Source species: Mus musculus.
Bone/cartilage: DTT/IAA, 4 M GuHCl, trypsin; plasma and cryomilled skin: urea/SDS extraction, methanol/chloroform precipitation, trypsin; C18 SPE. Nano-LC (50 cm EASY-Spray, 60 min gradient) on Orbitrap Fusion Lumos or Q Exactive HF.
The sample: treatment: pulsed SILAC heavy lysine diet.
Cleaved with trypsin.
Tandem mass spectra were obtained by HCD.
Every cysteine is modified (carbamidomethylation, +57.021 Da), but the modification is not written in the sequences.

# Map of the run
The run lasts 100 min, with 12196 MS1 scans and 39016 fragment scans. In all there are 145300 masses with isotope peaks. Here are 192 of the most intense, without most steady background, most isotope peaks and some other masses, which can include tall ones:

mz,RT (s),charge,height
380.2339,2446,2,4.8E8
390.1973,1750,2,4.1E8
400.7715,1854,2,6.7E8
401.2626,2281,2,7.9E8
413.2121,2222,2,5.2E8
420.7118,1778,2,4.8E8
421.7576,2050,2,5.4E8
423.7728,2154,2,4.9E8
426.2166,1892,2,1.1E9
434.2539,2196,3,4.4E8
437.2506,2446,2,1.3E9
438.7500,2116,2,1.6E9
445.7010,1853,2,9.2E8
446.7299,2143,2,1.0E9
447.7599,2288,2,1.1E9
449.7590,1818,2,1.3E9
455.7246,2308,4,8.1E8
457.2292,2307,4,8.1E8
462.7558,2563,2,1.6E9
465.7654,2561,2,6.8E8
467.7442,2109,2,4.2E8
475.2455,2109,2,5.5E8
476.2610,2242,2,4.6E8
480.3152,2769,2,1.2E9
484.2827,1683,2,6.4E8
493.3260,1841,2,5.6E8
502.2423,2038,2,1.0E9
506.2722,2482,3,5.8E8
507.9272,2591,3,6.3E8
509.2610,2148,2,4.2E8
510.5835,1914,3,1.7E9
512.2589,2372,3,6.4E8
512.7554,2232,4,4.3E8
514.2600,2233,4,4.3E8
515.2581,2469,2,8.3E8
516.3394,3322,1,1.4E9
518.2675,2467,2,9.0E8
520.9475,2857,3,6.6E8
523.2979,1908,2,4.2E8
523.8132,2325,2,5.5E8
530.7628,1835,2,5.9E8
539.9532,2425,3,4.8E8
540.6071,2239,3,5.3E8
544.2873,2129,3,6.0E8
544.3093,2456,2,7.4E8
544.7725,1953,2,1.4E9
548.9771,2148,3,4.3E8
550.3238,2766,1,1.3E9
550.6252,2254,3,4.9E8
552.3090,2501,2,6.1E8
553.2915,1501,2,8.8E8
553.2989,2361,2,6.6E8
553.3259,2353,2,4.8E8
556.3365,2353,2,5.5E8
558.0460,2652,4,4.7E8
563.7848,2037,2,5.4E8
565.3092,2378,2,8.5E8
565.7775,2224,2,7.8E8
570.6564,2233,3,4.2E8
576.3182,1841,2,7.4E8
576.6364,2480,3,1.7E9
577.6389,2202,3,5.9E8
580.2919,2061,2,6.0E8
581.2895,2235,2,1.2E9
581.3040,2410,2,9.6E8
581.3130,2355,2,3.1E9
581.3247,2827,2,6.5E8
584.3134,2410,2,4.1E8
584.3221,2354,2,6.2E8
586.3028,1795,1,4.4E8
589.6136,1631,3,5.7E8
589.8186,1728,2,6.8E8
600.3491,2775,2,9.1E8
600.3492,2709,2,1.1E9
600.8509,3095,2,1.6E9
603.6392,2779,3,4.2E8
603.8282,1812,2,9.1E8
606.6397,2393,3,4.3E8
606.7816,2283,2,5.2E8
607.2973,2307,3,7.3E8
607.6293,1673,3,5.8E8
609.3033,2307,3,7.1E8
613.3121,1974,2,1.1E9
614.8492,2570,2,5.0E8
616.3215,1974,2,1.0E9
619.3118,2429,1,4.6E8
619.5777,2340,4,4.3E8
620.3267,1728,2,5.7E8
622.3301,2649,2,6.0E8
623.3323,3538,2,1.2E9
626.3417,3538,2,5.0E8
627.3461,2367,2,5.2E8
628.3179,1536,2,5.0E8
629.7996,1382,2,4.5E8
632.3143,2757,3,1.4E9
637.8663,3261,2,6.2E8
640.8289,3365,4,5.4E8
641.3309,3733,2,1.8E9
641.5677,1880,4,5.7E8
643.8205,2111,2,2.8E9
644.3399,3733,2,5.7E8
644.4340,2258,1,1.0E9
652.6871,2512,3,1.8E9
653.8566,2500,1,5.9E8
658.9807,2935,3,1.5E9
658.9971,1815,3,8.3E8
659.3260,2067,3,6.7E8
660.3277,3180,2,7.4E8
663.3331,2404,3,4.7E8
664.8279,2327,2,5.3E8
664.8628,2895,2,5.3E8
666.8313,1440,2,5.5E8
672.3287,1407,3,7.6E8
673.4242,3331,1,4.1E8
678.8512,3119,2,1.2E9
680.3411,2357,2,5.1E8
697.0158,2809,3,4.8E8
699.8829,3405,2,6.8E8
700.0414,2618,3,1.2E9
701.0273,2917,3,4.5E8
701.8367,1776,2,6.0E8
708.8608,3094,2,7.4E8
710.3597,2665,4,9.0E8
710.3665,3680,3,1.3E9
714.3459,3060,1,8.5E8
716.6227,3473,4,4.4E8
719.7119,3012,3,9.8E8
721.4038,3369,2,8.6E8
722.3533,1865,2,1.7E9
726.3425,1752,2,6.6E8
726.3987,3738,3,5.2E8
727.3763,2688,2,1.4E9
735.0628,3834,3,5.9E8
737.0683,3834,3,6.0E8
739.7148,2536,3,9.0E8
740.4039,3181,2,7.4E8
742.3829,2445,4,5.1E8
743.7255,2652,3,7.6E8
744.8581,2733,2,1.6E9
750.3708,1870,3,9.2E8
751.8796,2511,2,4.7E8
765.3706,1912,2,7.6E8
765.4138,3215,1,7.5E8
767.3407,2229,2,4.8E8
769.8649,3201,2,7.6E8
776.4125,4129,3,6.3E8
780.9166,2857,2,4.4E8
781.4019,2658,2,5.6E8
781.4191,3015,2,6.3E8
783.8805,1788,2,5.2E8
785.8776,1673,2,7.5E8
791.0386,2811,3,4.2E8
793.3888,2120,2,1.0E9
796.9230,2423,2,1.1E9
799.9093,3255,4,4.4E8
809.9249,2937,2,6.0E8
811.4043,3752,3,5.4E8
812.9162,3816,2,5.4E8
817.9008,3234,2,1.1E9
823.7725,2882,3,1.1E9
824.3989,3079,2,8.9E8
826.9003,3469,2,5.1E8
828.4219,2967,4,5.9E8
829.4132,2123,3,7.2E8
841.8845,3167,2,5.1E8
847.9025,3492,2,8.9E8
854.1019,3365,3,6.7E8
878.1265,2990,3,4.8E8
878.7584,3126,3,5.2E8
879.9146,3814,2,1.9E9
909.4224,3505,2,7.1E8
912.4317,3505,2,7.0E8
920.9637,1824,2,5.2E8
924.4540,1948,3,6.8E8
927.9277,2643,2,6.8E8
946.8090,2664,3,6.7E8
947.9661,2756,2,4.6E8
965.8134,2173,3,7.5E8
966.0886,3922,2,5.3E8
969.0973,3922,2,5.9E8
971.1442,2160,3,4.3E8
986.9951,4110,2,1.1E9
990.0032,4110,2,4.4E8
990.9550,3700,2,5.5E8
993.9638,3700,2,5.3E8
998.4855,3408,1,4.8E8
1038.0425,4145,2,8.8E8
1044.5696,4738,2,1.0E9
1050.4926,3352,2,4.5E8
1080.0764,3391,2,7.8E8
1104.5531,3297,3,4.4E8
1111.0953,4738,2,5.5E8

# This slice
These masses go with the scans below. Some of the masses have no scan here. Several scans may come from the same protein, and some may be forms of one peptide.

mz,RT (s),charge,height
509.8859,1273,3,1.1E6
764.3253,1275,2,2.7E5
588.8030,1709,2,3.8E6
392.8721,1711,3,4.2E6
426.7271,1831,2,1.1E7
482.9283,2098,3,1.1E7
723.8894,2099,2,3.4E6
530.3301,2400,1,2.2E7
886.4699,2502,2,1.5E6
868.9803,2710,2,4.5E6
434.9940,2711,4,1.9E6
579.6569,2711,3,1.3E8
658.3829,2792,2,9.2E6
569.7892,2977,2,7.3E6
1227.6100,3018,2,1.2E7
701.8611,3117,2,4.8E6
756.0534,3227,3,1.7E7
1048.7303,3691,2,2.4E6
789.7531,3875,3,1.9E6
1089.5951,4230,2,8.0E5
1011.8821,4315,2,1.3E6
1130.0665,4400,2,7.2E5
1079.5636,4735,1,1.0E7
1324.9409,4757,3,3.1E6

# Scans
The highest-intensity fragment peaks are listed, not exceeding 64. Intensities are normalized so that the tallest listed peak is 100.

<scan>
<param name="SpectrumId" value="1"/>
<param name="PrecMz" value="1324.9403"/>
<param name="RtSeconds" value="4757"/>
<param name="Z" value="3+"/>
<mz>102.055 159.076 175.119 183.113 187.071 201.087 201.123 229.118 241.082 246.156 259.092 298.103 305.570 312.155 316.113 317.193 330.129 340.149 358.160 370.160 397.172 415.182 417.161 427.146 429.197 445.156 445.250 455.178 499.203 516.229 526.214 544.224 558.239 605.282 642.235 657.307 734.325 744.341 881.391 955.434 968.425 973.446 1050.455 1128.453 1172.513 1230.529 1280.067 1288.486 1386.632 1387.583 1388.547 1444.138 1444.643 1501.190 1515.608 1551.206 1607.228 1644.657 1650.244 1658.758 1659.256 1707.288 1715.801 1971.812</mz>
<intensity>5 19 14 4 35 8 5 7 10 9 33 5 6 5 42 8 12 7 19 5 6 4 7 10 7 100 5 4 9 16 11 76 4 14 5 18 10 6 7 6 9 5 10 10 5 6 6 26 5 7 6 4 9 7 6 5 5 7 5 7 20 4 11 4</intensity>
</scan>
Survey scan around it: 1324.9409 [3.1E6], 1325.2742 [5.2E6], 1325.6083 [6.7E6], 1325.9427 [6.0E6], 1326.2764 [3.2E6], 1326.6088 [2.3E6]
Assignment: DAEEVISQTIDTIVDMIKNNVEQVCCSFECQAAR - 0.99
Protein: Collagen alpha-1(VI) chain (Col6a1, Q04857)
Explained peaks: 445.16 (b4+), 544.22 (b5+), 316.11 (b3+), 187.07 (b2+), 259.09 (EE internal), 1288.49 (y10+), 1659.26 (y28++ isotope), 358.16 (EEV internal), 159.08 (a2+), 657.31 (b6+), 516.23 (a5+), 175.12 (y1+), 605.28 (y5+), 330.13 (AEE internal), 526.21 (b5-H2O+), 1128.45 (y9+), 1050.46 (y17++), 427.15 (b4-H2O+), 241.08 (EE-H2O internal), 734.33 (y6+), 968.43 (y8+), 1444.64 (y24++ isotope), 246.16 (y2+), 201.09 (AE internal), 317.19 (y3+), 429.20 (AEEV internal), 340.15 (EEV-H2O internal), 1644.66 (y13+), 229.12 (EV internal), 881.39 (y7+), 417.16 (a4+), 1658.76 (y28++), 955.43 (b9-H2O+), 1515.61 (y12+), 744.34 (b7+), 1172.51 (y19++), 445.25 (y4+), 1650.24 (y28-NH3++), 1551.21 (y26++), 1386.63 (y23++), 102.06 (Imm-E), 201.12 (IS internal), 298.10 (b3-H2O+), 973.45 (b9+), 1444.14 (y24++), 183.11 (IS-H2O internal), 1971.81 (y16+)

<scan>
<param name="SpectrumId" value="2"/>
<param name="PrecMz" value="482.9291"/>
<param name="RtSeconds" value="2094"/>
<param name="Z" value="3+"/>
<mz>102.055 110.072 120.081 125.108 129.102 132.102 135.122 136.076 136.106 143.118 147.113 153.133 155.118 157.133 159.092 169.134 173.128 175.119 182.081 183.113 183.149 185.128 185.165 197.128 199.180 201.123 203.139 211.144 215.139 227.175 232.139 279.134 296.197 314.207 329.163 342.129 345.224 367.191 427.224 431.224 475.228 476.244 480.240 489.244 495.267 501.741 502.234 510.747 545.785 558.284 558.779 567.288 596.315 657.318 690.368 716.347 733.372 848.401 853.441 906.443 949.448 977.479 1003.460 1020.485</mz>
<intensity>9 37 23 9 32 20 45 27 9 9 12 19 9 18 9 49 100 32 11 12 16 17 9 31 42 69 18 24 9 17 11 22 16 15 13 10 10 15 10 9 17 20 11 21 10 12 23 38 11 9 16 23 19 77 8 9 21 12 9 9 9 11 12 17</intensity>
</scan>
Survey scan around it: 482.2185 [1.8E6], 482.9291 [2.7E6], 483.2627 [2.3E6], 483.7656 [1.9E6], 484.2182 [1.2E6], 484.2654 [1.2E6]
Assignment: LSIIATDHTYR[Deamidated]R - 0.90
Protein: Collagen alpha-1(VI) chain (Col6a1, Q04857)
Explained peaks: 173.13 (a2+), 201.12 (b2+), 199.18 (II-CO internal), 510.75 (y8++), 110.07 (Imm-H), 175.12 (y1+), 136.08 (Imm-Y), 567.29 (y9++), 502.23 (y8-NH3++), 733.37 (y5+), 596.32 (y4+), 157.13 (IA-CO internal), 1020.49 (y8+), 227.18 (II internal), 475.23 (y7++), 185.13 (IA internal), 296.20 (b3-H2O+), 558.78 (y9-NH3++), 367.19 (y5++), 314.21 (b3+), 501.74 (y8-H2O++), 1003.46 (y8-NH3+), 848.40 (y6+), 183.11 (b2-H2O+), 495.27 (y3+), 716.35 (y5-NH3+), 949.45 (y7+)

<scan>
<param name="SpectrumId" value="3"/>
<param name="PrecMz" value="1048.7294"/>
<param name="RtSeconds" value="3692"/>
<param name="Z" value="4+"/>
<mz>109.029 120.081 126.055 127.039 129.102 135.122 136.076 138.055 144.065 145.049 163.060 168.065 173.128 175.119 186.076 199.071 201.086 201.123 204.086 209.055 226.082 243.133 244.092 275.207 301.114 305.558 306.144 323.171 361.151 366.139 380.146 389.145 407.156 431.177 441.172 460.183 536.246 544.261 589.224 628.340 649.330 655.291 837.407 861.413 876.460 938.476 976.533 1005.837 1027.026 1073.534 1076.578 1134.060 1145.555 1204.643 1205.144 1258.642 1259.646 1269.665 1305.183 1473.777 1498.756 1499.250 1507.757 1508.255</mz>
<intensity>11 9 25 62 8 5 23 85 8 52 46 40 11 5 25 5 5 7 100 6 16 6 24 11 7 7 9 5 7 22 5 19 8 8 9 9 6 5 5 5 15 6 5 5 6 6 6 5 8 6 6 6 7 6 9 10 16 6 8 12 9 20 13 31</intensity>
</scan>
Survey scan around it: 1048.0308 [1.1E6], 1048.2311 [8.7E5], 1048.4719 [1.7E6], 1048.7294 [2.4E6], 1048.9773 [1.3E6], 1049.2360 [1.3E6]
Assignment: unknown

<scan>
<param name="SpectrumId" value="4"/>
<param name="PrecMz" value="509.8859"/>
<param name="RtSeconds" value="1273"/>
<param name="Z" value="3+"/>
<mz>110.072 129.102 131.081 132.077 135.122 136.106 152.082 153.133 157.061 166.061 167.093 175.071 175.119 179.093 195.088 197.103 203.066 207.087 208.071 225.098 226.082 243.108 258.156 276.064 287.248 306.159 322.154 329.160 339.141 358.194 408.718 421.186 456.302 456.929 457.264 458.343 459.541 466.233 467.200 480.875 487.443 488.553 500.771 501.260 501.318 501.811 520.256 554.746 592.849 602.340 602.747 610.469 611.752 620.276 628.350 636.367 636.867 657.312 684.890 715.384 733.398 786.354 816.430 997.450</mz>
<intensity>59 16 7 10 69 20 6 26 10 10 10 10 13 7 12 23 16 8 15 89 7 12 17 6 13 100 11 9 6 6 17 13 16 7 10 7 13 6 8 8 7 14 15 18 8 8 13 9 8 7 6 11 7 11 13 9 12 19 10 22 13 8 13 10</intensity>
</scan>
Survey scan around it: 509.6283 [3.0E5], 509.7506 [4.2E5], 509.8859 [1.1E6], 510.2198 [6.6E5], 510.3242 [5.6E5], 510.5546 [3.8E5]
Assignment: SHNQM[Oxidation]QEHVDMR - 0.99
Protein: Collagen alpha-1(VI) chain (Col6a1, Q04857)
Explained peaks: 306.16 (y2+), 225.10 (b2+), 110.07 (Imm-H), 197.10 (a2+), 657.31 (y5+), 488.55 (prec-CH4SO+++), 421.19 (y3+), 520.26 (y4+), 175.12 (y1+), 997.45 (y8-CH4SO+), 329.16 (y5++), 467.20 (b4+), 480.88 (y11+++), 207.09 (b2-H2O+), 786.35 (y6+), 611.75 (b10++), 602.75 (b10-H2O++), 339.14 (b3+)

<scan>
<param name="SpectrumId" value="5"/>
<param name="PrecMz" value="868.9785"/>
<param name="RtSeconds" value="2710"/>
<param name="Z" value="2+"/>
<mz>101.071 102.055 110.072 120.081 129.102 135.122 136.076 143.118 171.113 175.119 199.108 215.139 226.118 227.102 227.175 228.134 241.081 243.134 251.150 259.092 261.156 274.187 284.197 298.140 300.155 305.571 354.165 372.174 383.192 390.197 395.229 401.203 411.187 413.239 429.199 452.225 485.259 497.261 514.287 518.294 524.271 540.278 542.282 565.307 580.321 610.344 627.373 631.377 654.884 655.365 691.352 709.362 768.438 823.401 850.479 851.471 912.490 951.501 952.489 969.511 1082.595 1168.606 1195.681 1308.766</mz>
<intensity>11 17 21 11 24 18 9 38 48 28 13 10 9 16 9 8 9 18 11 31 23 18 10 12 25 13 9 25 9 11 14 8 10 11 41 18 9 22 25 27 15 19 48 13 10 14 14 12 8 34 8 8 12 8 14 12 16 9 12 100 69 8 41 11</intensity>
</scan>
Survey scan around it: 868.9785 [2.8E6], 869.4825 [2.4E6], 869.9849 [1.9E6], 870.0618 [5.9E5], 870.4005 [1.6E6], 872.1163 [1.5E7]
Assignment: GLEELLIGGSHLKENK - 0.99
Protein: Collagen alpha-1(VI) chain (Col6a1, Q04857)
Explained peaks: 1082.60 (y10+), 542.28 (b5+), 171.11 (b2+), 429.20 (b4+), 1195.68 (y11+), 143.12 (a2+), 655.37 (b6+), 259.09 (EE internal), 518.29 (y4+), 300.16 (b3+), 372.17 (LEE internal), 514.29 (a5+), 129.10 (y1-H2O+), 261.16 (y2+), 110.07 (Imm-H), 243.13 (LE internal), 102.06 (Imm-E), 912.49 (y8+), 524.27 (b5-H2O+), 610.34 (b12++), 627.37 (a6+), 631.38 (y5+), 952.49 (y9-NH3+), 390.20 (y3+), 251.15 (HL internal), 1308.77 (y12+), 215.14 (LE-CO internal), 411.19 (b4-H2O+), 284.20 (LIG internal), 227.18 (LL internal), 241.08 (EE-H2O internal), 485.26 (y9++), 354.17 (LEE-H2O internal), 654.88 (y12++), 401.20 (a4+), 228.13 (IGG internal)

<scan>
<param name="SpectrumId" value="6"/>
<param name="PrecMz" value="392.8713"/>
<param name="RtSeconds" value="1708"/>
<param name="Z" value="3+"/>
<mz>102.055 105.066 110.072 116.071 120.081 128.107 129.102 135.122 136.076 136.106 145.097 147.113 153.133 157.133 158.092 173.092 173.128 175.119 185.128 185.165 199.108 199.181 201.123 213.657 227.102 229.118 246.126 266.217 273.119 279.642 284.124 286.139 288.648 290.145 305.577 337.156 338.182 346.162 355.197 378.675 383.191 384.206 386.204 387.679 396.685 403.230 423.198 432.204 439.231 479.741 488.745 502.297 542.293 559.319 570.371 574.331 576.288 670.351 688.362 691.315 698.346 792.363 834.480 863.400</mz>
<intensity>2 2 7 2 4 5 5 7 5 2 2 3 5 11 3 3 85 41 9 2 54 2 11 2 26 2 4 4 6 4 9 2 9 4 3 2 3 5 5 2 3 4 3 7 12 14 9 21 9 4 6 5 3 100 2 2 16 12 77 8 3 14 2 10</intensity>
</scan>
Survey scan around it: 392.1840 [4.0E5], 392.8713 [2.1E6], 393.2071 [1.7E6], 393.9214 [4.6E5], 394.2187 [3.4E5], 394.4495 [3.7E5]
Assignment: SIIATDHTYR - 0.99
Protein: Collagen alpha-1(VI) chain (Col6a1, Q04857)
Explained peaks: 173.13 (a2+), 175.12 (y1+), 432.20 (y7++), 576.29 (y4+), 792.36 (y6+), 396.69 (y6++), 157.13 (IA-CO internal), 201.12 (b2+), 863.40 (y7+), 423.20 (y7-H2O++), 185.13 (IA internal), 439.23 (y3+), 288.65 (y4++), 691.32 (y5+), 387.68 (y6-H2O++), 110.07 (Imm-H), 488.75 (y8++), 346.16 (y5++), 136.08 (Imm-Y), 279.64 (y4-H2O++), 479.74 (y8-H2O++), 158.09 (y1-NH3+), 338.18 (y2+), 173.09 (AT internal), 145.10 (AT-CO internal), 337.16 (y5-H2O++)

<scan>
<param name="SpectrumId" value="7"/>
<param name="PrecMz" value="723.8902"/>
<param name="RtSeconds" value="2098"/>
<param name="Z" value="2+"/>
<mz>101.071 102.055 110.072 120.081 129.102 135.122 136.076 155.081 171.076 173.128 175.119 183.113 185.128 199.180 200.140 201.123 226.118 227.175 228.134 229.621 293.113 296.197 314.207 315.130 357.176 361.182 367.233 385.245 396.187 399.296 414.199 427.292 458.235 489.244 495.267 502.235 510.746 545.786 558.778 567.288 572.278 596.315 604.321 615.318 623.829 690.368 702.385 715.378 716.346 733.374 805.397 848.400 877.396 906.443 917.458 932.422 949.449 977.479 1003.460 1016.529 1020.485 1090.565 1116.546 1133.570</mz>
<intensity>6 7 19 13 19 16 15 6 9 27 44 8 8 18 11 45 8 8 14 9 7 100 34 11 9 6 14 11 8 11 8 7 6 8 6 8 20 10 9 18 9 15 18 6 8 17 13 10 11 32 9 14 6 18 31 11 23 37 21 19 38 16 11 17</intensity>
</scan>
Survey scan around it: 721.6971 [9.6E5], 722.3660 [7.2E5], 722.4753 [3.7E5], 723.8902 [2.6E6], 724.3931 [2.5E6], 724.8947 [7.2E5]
The same neutral mass as scan 2, in a different charge state and at about the same time. Recurring here: scan 2's y3+, y4+, y5+, y6+, y7+, y8+, y8++ and y9++.
Assignment: LSIIATDHTYR[Deamidated]R - 0.90
Protein: Collagen alpha-1(VI) chain (Col6a1, Q04857)
Explained peaks: 296.20 (b3-H2O+), 201.12 (b2+), 175.12 (y1+), 1020.49 (y8+), 314.21 (b3+), 733.37 (y5+), 173.13 (a2+), 949.45 (y7+), 1003.46 (y8-NH3+), 510.75 (y8++), 110.07 (Imm-H), 567.29 (y9++), 199.18 (II-CO internal), 1133.57 (y9+), 136.08 (Imm-Y), 596.32 (y4+), 848.40 (y6+), 385.25 (SIIA internal), 716.35 (y5-NH3+), 932.42 (y7-NH3+), 399.30 (a4+), 1116.55 (y9-NH3+), 715.38 (prec-NH3++), 558.78 (y9-NH3++), 227.18 (II internal), 185.13 (IA internal), 502.24 (y8-NH3++), 183.11 (b2-H2O+), 623.83 (y10++), 427.29 (b4+), 615.32 (y10-NH3++), 495.27 (y3+)

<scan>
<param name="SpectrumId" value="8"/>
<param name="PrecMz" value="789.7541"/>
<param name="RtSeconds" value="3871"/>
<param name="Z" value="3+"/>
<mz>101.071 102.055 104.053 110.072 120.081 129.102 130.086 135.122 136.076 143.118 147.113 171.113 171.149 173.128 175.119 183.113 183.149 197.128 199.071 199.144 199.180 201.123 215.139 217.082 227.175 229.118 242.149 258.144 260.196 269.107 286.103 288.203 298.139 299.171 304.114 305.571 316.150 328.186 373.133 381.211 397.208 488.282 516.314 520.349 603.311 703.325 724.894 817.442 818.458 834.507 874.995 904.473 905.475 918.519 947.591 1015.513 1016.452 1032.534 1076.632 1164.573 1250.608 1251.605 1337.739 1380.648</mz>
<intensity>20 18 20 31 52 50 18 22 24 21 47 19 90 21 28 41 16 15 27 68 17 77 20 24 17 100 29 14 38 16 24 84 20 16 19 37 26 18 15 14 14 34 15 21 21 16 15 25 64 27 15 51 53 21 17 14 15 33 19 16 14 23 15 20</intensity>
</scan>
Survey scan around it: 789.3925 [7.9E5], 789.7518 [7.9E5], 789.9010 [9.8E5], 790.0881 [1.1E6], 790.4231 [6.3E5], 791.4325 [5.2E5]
Assignment: LDSSESIGLQNFEIAKDFIIK - 0.99
Protein: Collagen alpha-1(VI) chain (Col6a1, Q04857)
Explained peaks: 229.12 (b2+), 201.12 (a2+), 818.46 (y14++), 120.08 (Imm-F), 129.10 (y1-H2O+), 147.11 (y1+), 260.20 (y2+), 834.51 (y7+), 316.15 (b3+), 286.10 (SSE-H2O internal), 918.52 (y16++), 520.35 (y4+), 298.14 (b3-H2O+), 101.07 (Imm-Q), 1076.63 (y9+), 304.11 (SSE internal), 130.09 (y1-NH3+), 102.06 (Imm-E), 947.59 (y8+), 299.17 (GLQ internal), 1337.74 (y11+), 875.00 (y15++), 724.89 (y12-NH3++), 258.14 (SIG internal)

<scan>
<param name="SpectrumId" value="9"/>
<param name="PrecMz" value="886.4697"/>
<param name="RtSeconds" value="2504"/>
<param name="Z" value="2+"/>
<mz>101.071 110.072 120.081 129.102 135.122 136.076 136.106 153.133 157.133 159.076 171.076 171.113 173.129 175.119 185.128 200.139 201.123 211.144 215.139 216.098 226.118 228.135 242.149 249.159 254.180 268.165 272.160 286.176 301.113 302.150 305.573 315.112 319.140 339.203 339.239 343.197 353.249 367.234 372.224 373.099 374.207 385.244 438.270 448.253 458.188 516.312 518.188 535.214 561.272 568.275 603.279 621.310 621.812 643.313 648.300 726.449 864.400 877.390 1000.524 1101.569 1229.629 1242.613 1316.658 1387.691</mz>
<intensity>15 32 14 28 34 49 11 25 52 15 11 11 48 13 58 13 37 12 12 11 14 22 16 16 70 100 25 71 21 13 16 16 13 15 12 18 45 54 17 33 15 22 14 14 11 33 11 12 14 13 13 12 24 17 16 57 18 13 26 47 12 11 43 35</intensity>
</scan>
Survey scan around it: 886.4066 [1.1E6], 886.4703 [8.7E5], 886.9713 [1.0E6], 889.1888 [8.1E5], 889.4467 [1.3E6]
Assignment: AITVASQTNCPLYVTK[Label:13C(6)] - 0.99
Protein: Dihydropyrimidinase-related protein 3 (Dpysl3, Q62188)
Explained peaks: 268.17 (b3-H2O+), 286.18 (b3+), 254.18 (y2+), 185.13 (b2+), 726.45 (y6+), 367.23 (b4-H2O+), 157.13 (a2+), 136.08 (Imm-Y), 173.13 (TV-CO internal), 1101.57 (y9+), 353.25 (y3+), 1316.66 (y11+), 201.12 (TV internal), 1387.69 (y12+), 135.12 (y1-H2O+), 516.31 (y4+), 1000.52 (y8+), 272.16 (TVA internal), 153.13 (y1+), 385.24 (b4+), 159.08 (AS internal), 101.07 (Imm-Q), 374.21 (PLY internal), 438.27 (b5-H2O+), 215.14 (IT internal), 1229.63 (y10+), 211.14 (PL internal), 136.11 (y1-NH3+), 216.10 (SQ internal), 171.11 (VA internal)

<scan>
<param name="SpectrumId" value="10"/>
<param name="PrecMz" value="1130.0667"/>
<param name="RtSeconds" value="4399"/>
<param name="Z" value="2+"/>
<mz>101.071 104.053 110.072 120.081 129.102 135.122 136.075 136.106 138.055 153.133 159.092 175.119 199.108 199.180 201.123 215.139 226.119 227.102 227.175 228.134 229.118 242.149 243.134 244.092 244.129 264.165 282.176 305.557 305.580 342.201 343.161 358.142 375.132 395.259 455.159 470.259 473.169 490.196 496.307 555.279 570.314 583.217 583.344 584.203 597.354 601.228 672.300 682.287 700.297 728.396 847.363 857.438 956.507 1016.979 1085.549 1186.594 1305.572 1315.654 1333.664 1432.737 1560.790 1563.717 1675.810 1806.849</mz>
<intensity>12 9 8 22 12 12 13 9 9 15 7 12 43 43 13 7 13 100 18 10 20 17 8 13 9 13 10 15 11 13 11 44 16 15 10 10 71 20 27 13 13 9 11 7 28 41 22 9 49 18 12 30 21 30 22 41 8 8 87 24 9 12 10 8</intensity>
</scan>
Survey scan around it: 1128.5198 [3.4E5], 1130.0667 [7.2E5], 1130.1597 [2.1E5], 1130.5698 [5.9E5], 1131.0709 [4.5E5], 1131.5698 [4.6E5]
Assignment: LIPEMDQVFTEVEMTTLEK[Label:13C(6)] - 0.99
Protein: Hypoxia up-regulated protein 1 (Hyou1, Q9JKR6)
Explained peaks: 227.10 (PE internal), 1333.66 (y11+), 473.17 (PEMD internal), 700.30 (PEMDQV internal), 358.14 (PEM internal), 199.11 (PE-CO internal), 199.18 (a2+), 601.23 (PEMDQ internal), 1186.59 (y10+), 857.44 (y7+), 1016.98 (y17++), 597.35 (y5+), 496.31 (y4+), 1432.74 (y12+), 120.08 (Imm-F), 1085.55 (y9+), 956.51 (y8+), 229.12 (EV internal), 227.18 (b2+), 728.40 (y6+), 375.13 (MDQ internal), 395.26 (y3+), 153.13 (y1+), 244.09 (DQ internal), 201.12 (EV-CO internal), 264.17 (y2-H2O+), 101.07 (Imm-Q), 135.12 (y1-H2O+), 343.16 (DQV internal), 282.18 (y2+), 228.13 (QV internal), 1675.81 (y14+), 1560.79 (y13+), 104.05 (Imm-M), 136.11 (y1-NH3+), 243.13 (LE internal), 1315.65 (y11-H2O+), 1806.85 (y15+), 215.14 (TL internal)

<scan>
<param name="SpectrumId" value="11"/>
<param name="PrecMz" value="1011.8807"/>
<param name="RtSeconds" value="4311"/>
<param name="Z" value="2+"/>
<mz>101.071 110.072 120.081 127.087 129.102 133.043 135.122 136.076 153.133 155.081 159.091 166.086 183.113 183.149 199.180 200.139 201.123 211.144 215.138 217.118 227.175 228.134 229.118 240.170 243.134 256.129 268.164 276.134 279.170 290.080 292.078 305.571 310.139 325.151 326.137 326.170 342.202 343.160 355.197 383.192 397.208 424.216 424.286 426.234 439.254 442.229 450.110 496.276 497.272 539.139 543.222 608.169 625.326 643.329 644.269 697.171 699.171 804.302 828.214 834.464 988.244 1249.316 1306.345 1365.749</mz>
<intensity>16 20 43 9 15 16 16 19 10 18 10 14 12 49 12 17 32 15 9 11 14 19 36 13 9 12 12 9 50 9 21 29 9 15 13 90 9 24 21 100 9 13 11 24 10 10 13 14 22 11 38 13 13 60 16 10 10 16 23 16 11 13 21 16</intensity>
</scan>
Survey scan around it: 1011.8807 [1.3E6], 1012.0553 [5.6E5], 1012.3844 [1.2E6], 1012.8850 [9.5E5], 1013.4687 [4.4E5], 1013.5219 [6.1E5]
Assignment: MCSCCECTCGPIDILF - 0.99
Protein: Collagen alpha-1(VI) chain (Col6a1, Q04857)
Explained peaks: 279.17 (y2+), 120.08 (Imm-F), 828.21 (b6+), 1306.35 (b10+), 292.08 (b2+), 133.04 (Imm-C(cam)), 166.09 (y1+), 1249.32 (b9+), 988.24 (b7+), 539.14 (b4+), 699.17 (b5+)

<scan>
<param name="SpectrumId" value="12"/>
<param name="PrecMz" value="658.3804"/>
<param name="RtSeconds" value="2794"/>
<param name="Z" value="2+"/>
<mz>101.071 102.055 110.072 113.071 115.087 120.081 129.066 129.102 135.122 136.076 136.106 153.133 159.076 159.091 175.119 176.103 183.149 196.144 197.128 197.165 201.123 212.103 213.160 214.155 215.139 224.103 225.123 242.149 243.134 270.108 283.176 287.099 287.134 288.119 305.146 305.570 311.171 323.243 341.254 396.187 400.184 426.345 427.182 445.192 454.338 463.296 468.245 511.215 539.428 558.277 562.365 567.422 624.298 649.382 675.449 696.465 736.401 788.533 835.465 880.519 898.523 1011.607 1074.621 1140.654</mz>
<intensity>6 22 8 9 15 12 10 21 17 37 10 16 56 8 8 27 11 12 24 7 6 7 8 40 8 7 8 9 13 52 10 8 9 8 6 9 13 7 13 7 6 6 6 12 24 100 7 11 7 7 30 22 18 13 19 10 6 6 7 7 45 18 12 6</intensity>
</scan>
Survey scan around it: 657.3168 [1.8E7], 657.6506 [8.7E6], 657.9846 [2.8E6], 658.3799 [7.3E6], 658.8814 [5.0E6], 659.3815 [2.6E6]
Assignment: QIGDNLIVPGGVK[Label:13C(6)] - 0.90
Protein: Dihydropyrimidinase-related protein 3 (Dpysl3, Q62188)
Explained peaks: 463.30 (y5+), 214.16 (a2+), 562.37 (y6+), 675.45 (y7+), 624.30 (b6-NH3+), 135.12 (y1-H2O+), 153.13 (y1+), 649.38 (prec-H2O++), 311.17 (VPGG internal), 1074.62 (y11+), 511.22 (b5-NH3+), 136.11 (y1-NH3+), 242.15 (b2+), 225.12 (b2-NH3+), 287.10 (GDN internal), 396.19 (b4-H2O+), 835.47 (b8-H2O+), 212.10 (PGG internal), 101.07 (a1+), 788.53 (y8+), 736.40 (b7-H2O+), 400.18 (IGDN internal)

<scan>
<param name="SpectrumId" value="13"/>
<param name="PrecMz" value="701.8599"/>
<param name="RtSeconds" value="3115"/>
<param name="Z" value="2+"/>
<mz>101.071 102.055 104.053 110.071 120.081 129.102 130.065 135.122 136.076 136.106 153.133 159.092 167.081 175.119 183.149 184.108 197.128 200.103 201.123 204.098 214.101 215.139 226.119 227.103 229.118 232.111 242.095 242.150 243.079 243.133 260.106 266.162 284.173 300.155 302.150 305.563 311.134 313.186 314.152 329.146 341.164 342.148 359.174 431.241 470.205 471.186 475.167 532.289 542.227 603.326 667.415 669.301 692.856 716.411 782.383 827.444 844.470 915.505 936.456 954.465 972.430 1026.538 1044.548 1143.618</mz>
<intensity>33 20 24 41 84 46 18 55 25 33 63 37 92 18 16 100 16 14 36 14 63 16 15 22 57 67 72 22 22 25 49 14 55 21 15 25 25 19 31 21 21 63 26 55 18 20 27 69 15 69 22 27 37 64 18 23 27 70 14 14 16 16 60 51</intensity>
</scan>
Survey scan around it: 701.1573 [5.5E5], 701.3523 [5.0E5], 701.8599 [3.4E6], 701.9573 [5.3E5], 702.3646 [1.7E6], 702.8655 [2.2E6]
Assignment: QMVEAQLATFMK[Label:13C(6)] - 0.99
Protein: Protein S100-A9 (S100a9, P31725)
Explained peaks: 120.08 (Imm-F), 242.10 (b2-H2O+), 915.51 (y8+), 603.33 (y5+), 532.29 (y4+), 232.11 (a2+), 716.41 (y6+), 342.15 (b3-NH3+), 153.13 (y1+), 1044.55 (y9+), 229.12 (VE internal), 284.17 (y2+), 431.24 (y3+), 135.12 (y1-H2O+), 1143.62 (y10+), 260.11 (b2+), 692.86 (prec-H2O++), 201.12 (VE-CO internal), 101.07 (a1+), 136.11 (y1-NH3+), 844.47 (y7+), 669.30 (b6-H2O+), 359.17 (b3+), 311.13 (EAQ-H2O internal), 104.05 (Imm-M), 827.44 (y7-NH3+), 242.15 (QL internal), 243.08 (b2-NH3+), 329.15 (EAQ internal), 300.16 (VEA internal), 341.16 (b3-H2O+), 471.19 (b4-NH3+), 102.06 (Imm-E), 313.19 (AQL internal), 782.38 (b7-H2O+), 470.21 (b4-H2O+), 1026.54 (y9-H2O+), 542.23 (b5-NH3+), 200.10 (AQ internal), 954.47 (b9-H2O+), 266.16 (y2-H2O+)

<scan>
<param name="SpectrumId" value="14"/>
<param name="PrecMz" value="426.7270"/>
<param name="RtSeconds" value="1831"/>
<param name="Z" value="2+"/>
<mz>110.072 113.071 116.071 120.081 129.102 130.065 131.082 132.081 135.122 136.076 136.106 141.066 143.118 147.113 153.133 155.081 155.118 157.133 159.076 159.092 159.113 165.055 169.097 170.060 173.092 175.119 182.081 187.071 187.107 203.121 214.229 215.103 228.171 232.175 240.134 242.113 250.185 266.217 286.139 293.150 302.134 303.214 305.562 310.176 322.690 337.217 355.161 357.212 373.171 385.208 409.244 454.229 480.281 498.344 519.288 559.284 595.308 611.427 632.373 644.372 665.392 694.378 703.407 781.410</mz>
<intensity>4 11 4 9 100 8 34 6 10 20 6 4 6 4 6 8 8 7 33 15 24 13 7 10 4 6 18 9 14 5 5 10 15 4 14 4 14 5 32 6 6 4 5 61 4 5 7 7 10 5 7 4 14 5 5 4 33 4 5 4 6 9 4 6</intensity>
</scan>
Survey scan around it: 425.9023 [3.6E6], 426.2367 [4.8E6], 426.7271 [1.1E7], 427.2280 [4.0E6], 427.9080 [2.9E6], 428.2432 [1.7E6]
Assignment: ASVDAVKY - 0.99
Protein: Collagen alpha-1(VI) chain (Col6a1, Q04857)
Explained peaks: 310.18 (y2+), 131.08 (a2+), 595.31 (y5+), 159.08 (b2+), 286.14 (VDA internal), 136.08 (Imm-Y), 182.08 (y1+), 480.28 (y4+), 240.13 (b3-H2O+), 373.17 (b4+), 694.38 (y6+), 355.16 (b4-H2O+), 409.24 (y3+), 293.15 (y2-NH3+), 302.13 (SVD internal), 781.41 (y7+), 385.21 (VDAV internal), 141.07 (b2-H2O+)

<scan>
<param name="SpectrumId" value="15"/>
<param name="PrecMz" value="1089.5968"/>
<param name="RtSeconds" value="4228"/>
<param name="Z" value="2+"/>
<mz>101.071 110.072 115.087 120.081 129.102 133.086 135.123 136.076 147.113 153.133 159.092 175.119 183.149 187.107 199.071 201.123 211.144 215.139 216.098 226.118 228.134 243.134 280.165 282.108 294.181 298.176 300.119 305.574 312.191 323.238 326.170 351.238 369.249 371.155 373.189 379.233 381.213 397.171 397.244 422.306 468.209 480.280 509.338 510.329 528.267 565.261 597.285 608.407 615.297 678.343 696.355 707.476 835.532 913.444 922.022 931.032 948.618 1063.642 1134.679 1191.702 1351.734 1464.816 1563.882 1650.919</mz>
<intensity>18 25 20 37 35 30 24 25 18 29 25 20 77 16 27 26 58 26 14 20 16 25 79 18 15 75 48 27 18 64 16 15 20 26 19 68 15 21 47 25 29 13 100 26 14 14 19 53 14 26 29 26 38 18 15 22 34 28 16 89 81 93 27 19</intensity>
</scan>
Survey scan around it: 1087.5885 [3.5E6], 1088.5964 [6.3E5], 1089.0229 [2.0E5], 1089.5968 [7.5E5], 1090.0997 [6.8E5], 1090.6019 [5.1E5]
Assignment: DTTPLSVLCGADIQVVSVGIK[Label:13C(6)] - 0.99
Protein: Collagen alpha-1(VI) chain (Col6a1, Q04857)
Explained peaks: 509.34 (y5+), 1464.82 (y14+), 1191.70 (y12+), 1351.73 (y13+), 280.17 (PLS-H2O internal), 183.15 (PL-CO internal), 298.18 (PLS internal), 323.24 (y3+), 211.14 (PL internal), 608.41 (y6+), 300.12 (b3-H2O+), 397.24 (PLSV internal), 835.53 (y8+), 948.62 (y9+), 153.13 (y1+), 696.36 (b7-H2O+), 1063.64 (y10+), 199.07 (b2-H2O+), 1563.88 (y15+), 707.48 (y7+), 510.33 (PLSVL internal), 201.12 (LS internal), 422.31 (y4+), 135.12 (y1-H2O+), 931.03 (y18++), 397.17 (b4-H2O+), 1650.92 (y16+), 597.29 (b6-H2O+), 373.19 (VLC internal), 312.19 (TPL internal), 101.07 (Imm-Q), 1134.68 (y11+), 187.11 (SV internal), 228.13 (QV internal), 294.18 (TPL-H2O internal), 922.02 (y18-H2O++), 528.27 (b5+), 615.30 (b6+)

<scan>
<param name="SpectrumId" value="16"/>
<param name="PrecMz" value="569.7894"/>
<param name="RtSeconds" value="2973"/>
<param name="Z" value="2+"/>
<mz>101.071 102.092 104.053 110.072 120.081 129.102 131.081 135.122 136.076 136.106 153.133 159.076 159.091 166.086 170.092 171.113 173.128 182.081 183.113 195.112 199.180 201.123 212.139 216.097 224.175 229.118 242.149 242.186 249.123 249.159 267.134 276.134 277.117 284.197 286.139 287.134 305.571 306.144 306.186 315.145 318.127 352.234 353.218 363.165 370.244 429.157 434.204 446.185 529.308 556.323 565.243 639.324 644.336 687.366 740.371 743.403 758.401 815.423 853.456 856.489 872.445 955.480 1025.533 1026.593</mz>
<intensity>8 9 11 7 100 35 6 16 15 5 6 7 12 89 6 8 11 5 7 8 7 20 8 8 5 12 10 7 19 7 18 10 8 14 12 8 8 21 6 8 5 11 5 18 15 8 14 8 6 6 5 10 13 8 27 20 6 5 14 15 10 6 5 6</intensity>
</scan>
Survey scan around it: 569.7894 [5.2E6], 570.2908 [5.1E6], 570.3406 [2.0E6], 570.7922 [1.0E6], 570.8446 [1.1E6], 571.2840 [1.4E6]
Assignment: KLQWMAGGTF - 0.99
Protein: Collagen alpha-1(VI) chain (Col6a1, Q04857)
Explained peaks: 120.08 (Imm-F), 166.09 (y1+), 306.14 (y3-H2O+), 249.12 (y2-H2O+), 267.13 (y2+), 363.17 (y4-H2O+), 370.24 (b3+), 434.20 (y5-H2O+), 159.09 (Imm-W), 104.05 (Imm-M), 352.23 (b3-H2O+), 242.15 (LQ internal), 872.45 (b8+), 315.15 (QW internal), 446.19 (QWM internal), 687.37 (b5+), 287.13 (AGGT internal), 101.07 (Imm-Q), 216.10 (GGT internal), 159.08 (GT internal), 242.19 (b2+), 758.40 (b6+), 131.08 (GT-CO internal), 556.32 (b4+), 955.48 (b9-H2O+), 815.42 (b7+), 318.13 (WM internal), 565.24 (y6-H2O+), 224.18 (b2-H2O+), 353.22 (b3-NH3+)

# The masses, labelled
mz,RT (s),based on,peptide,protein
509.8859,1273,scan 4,SHNQM[Oxidation]QEHVDMR,Col6a1
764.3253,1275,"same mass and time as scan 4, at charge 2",SHNQM[Oxidation]QEHVDMR,Col6a1
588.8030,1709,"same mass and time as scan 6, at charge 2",SIIATDHTYR,Col6a1
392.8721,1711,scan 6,SIIATDHTYR,Col6a1
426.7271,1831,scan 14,ASVDAVKY,Col6a1
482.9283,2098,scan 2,LSIIATDHTYR[Deamidated]R,Col6a1
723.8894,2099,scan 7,LSIIATDHTYR[Deamidated]R,Col6a1
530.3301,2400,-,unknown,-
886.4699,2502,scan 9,AITVASQTNCPLYVTK[Label:13C(6)],Dpysl3
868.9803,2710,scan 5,GLEELLIGGSHLKENK,Col6a1
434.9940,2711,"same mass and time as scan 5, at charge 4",GLEELLIGGSHLKENK,Col6a1
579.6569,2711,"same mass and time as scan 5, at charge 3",GLEELLIGGSHLKENK,Col6a1
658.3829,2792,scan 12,QIGDNLIVPGGVK[Label:13C(6)],Dpysl3
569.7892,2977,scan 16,KLQWMAGGTF,Col6a1
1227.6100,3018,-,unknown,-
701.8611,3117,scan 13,QMVEAQLATFMK[Label:13C(6)],S100a9
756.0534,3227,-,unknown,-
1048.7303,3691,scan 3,unknown,-
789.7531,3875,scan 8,LDSSESIGLQNFEIAKDFIIK,Col6a1
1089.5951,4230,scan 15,DTTPLSVLCGADIQVVSVGIK[Label:13C(6)],Col6a1
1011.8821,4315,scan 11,MCSCCECTCGPIDILF,Col6a1
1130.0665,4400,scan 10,LIPEMDQVFTEVEMTTLEK[Label:13C(6)],Hyou1
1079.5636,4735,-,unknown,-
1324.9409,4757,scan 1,DAEEVISQTIDTIVDMIKNNVEQVCCSFECQAAR,Col6a1

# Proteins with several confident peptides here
- Scans 1, 2, 4, 5, 6, 7, 8, 11, 14, 15 and 16: 10 peptides of Collagen alpha-1(VI) chain (Col6a1, Q04857). These scans cover residues 114-121, 135-150, 199-210, 222-255, 602-617, 619-639, 665-676, 692-701 and 736-756 of its 1025 residues.
- Scans 9 and 12: 2 peptides of Dihydropyrimidinase-related protein 3 (Dpysl3, Q62188). These scans cover residues 44-56 and 239-254 of its 570 residues.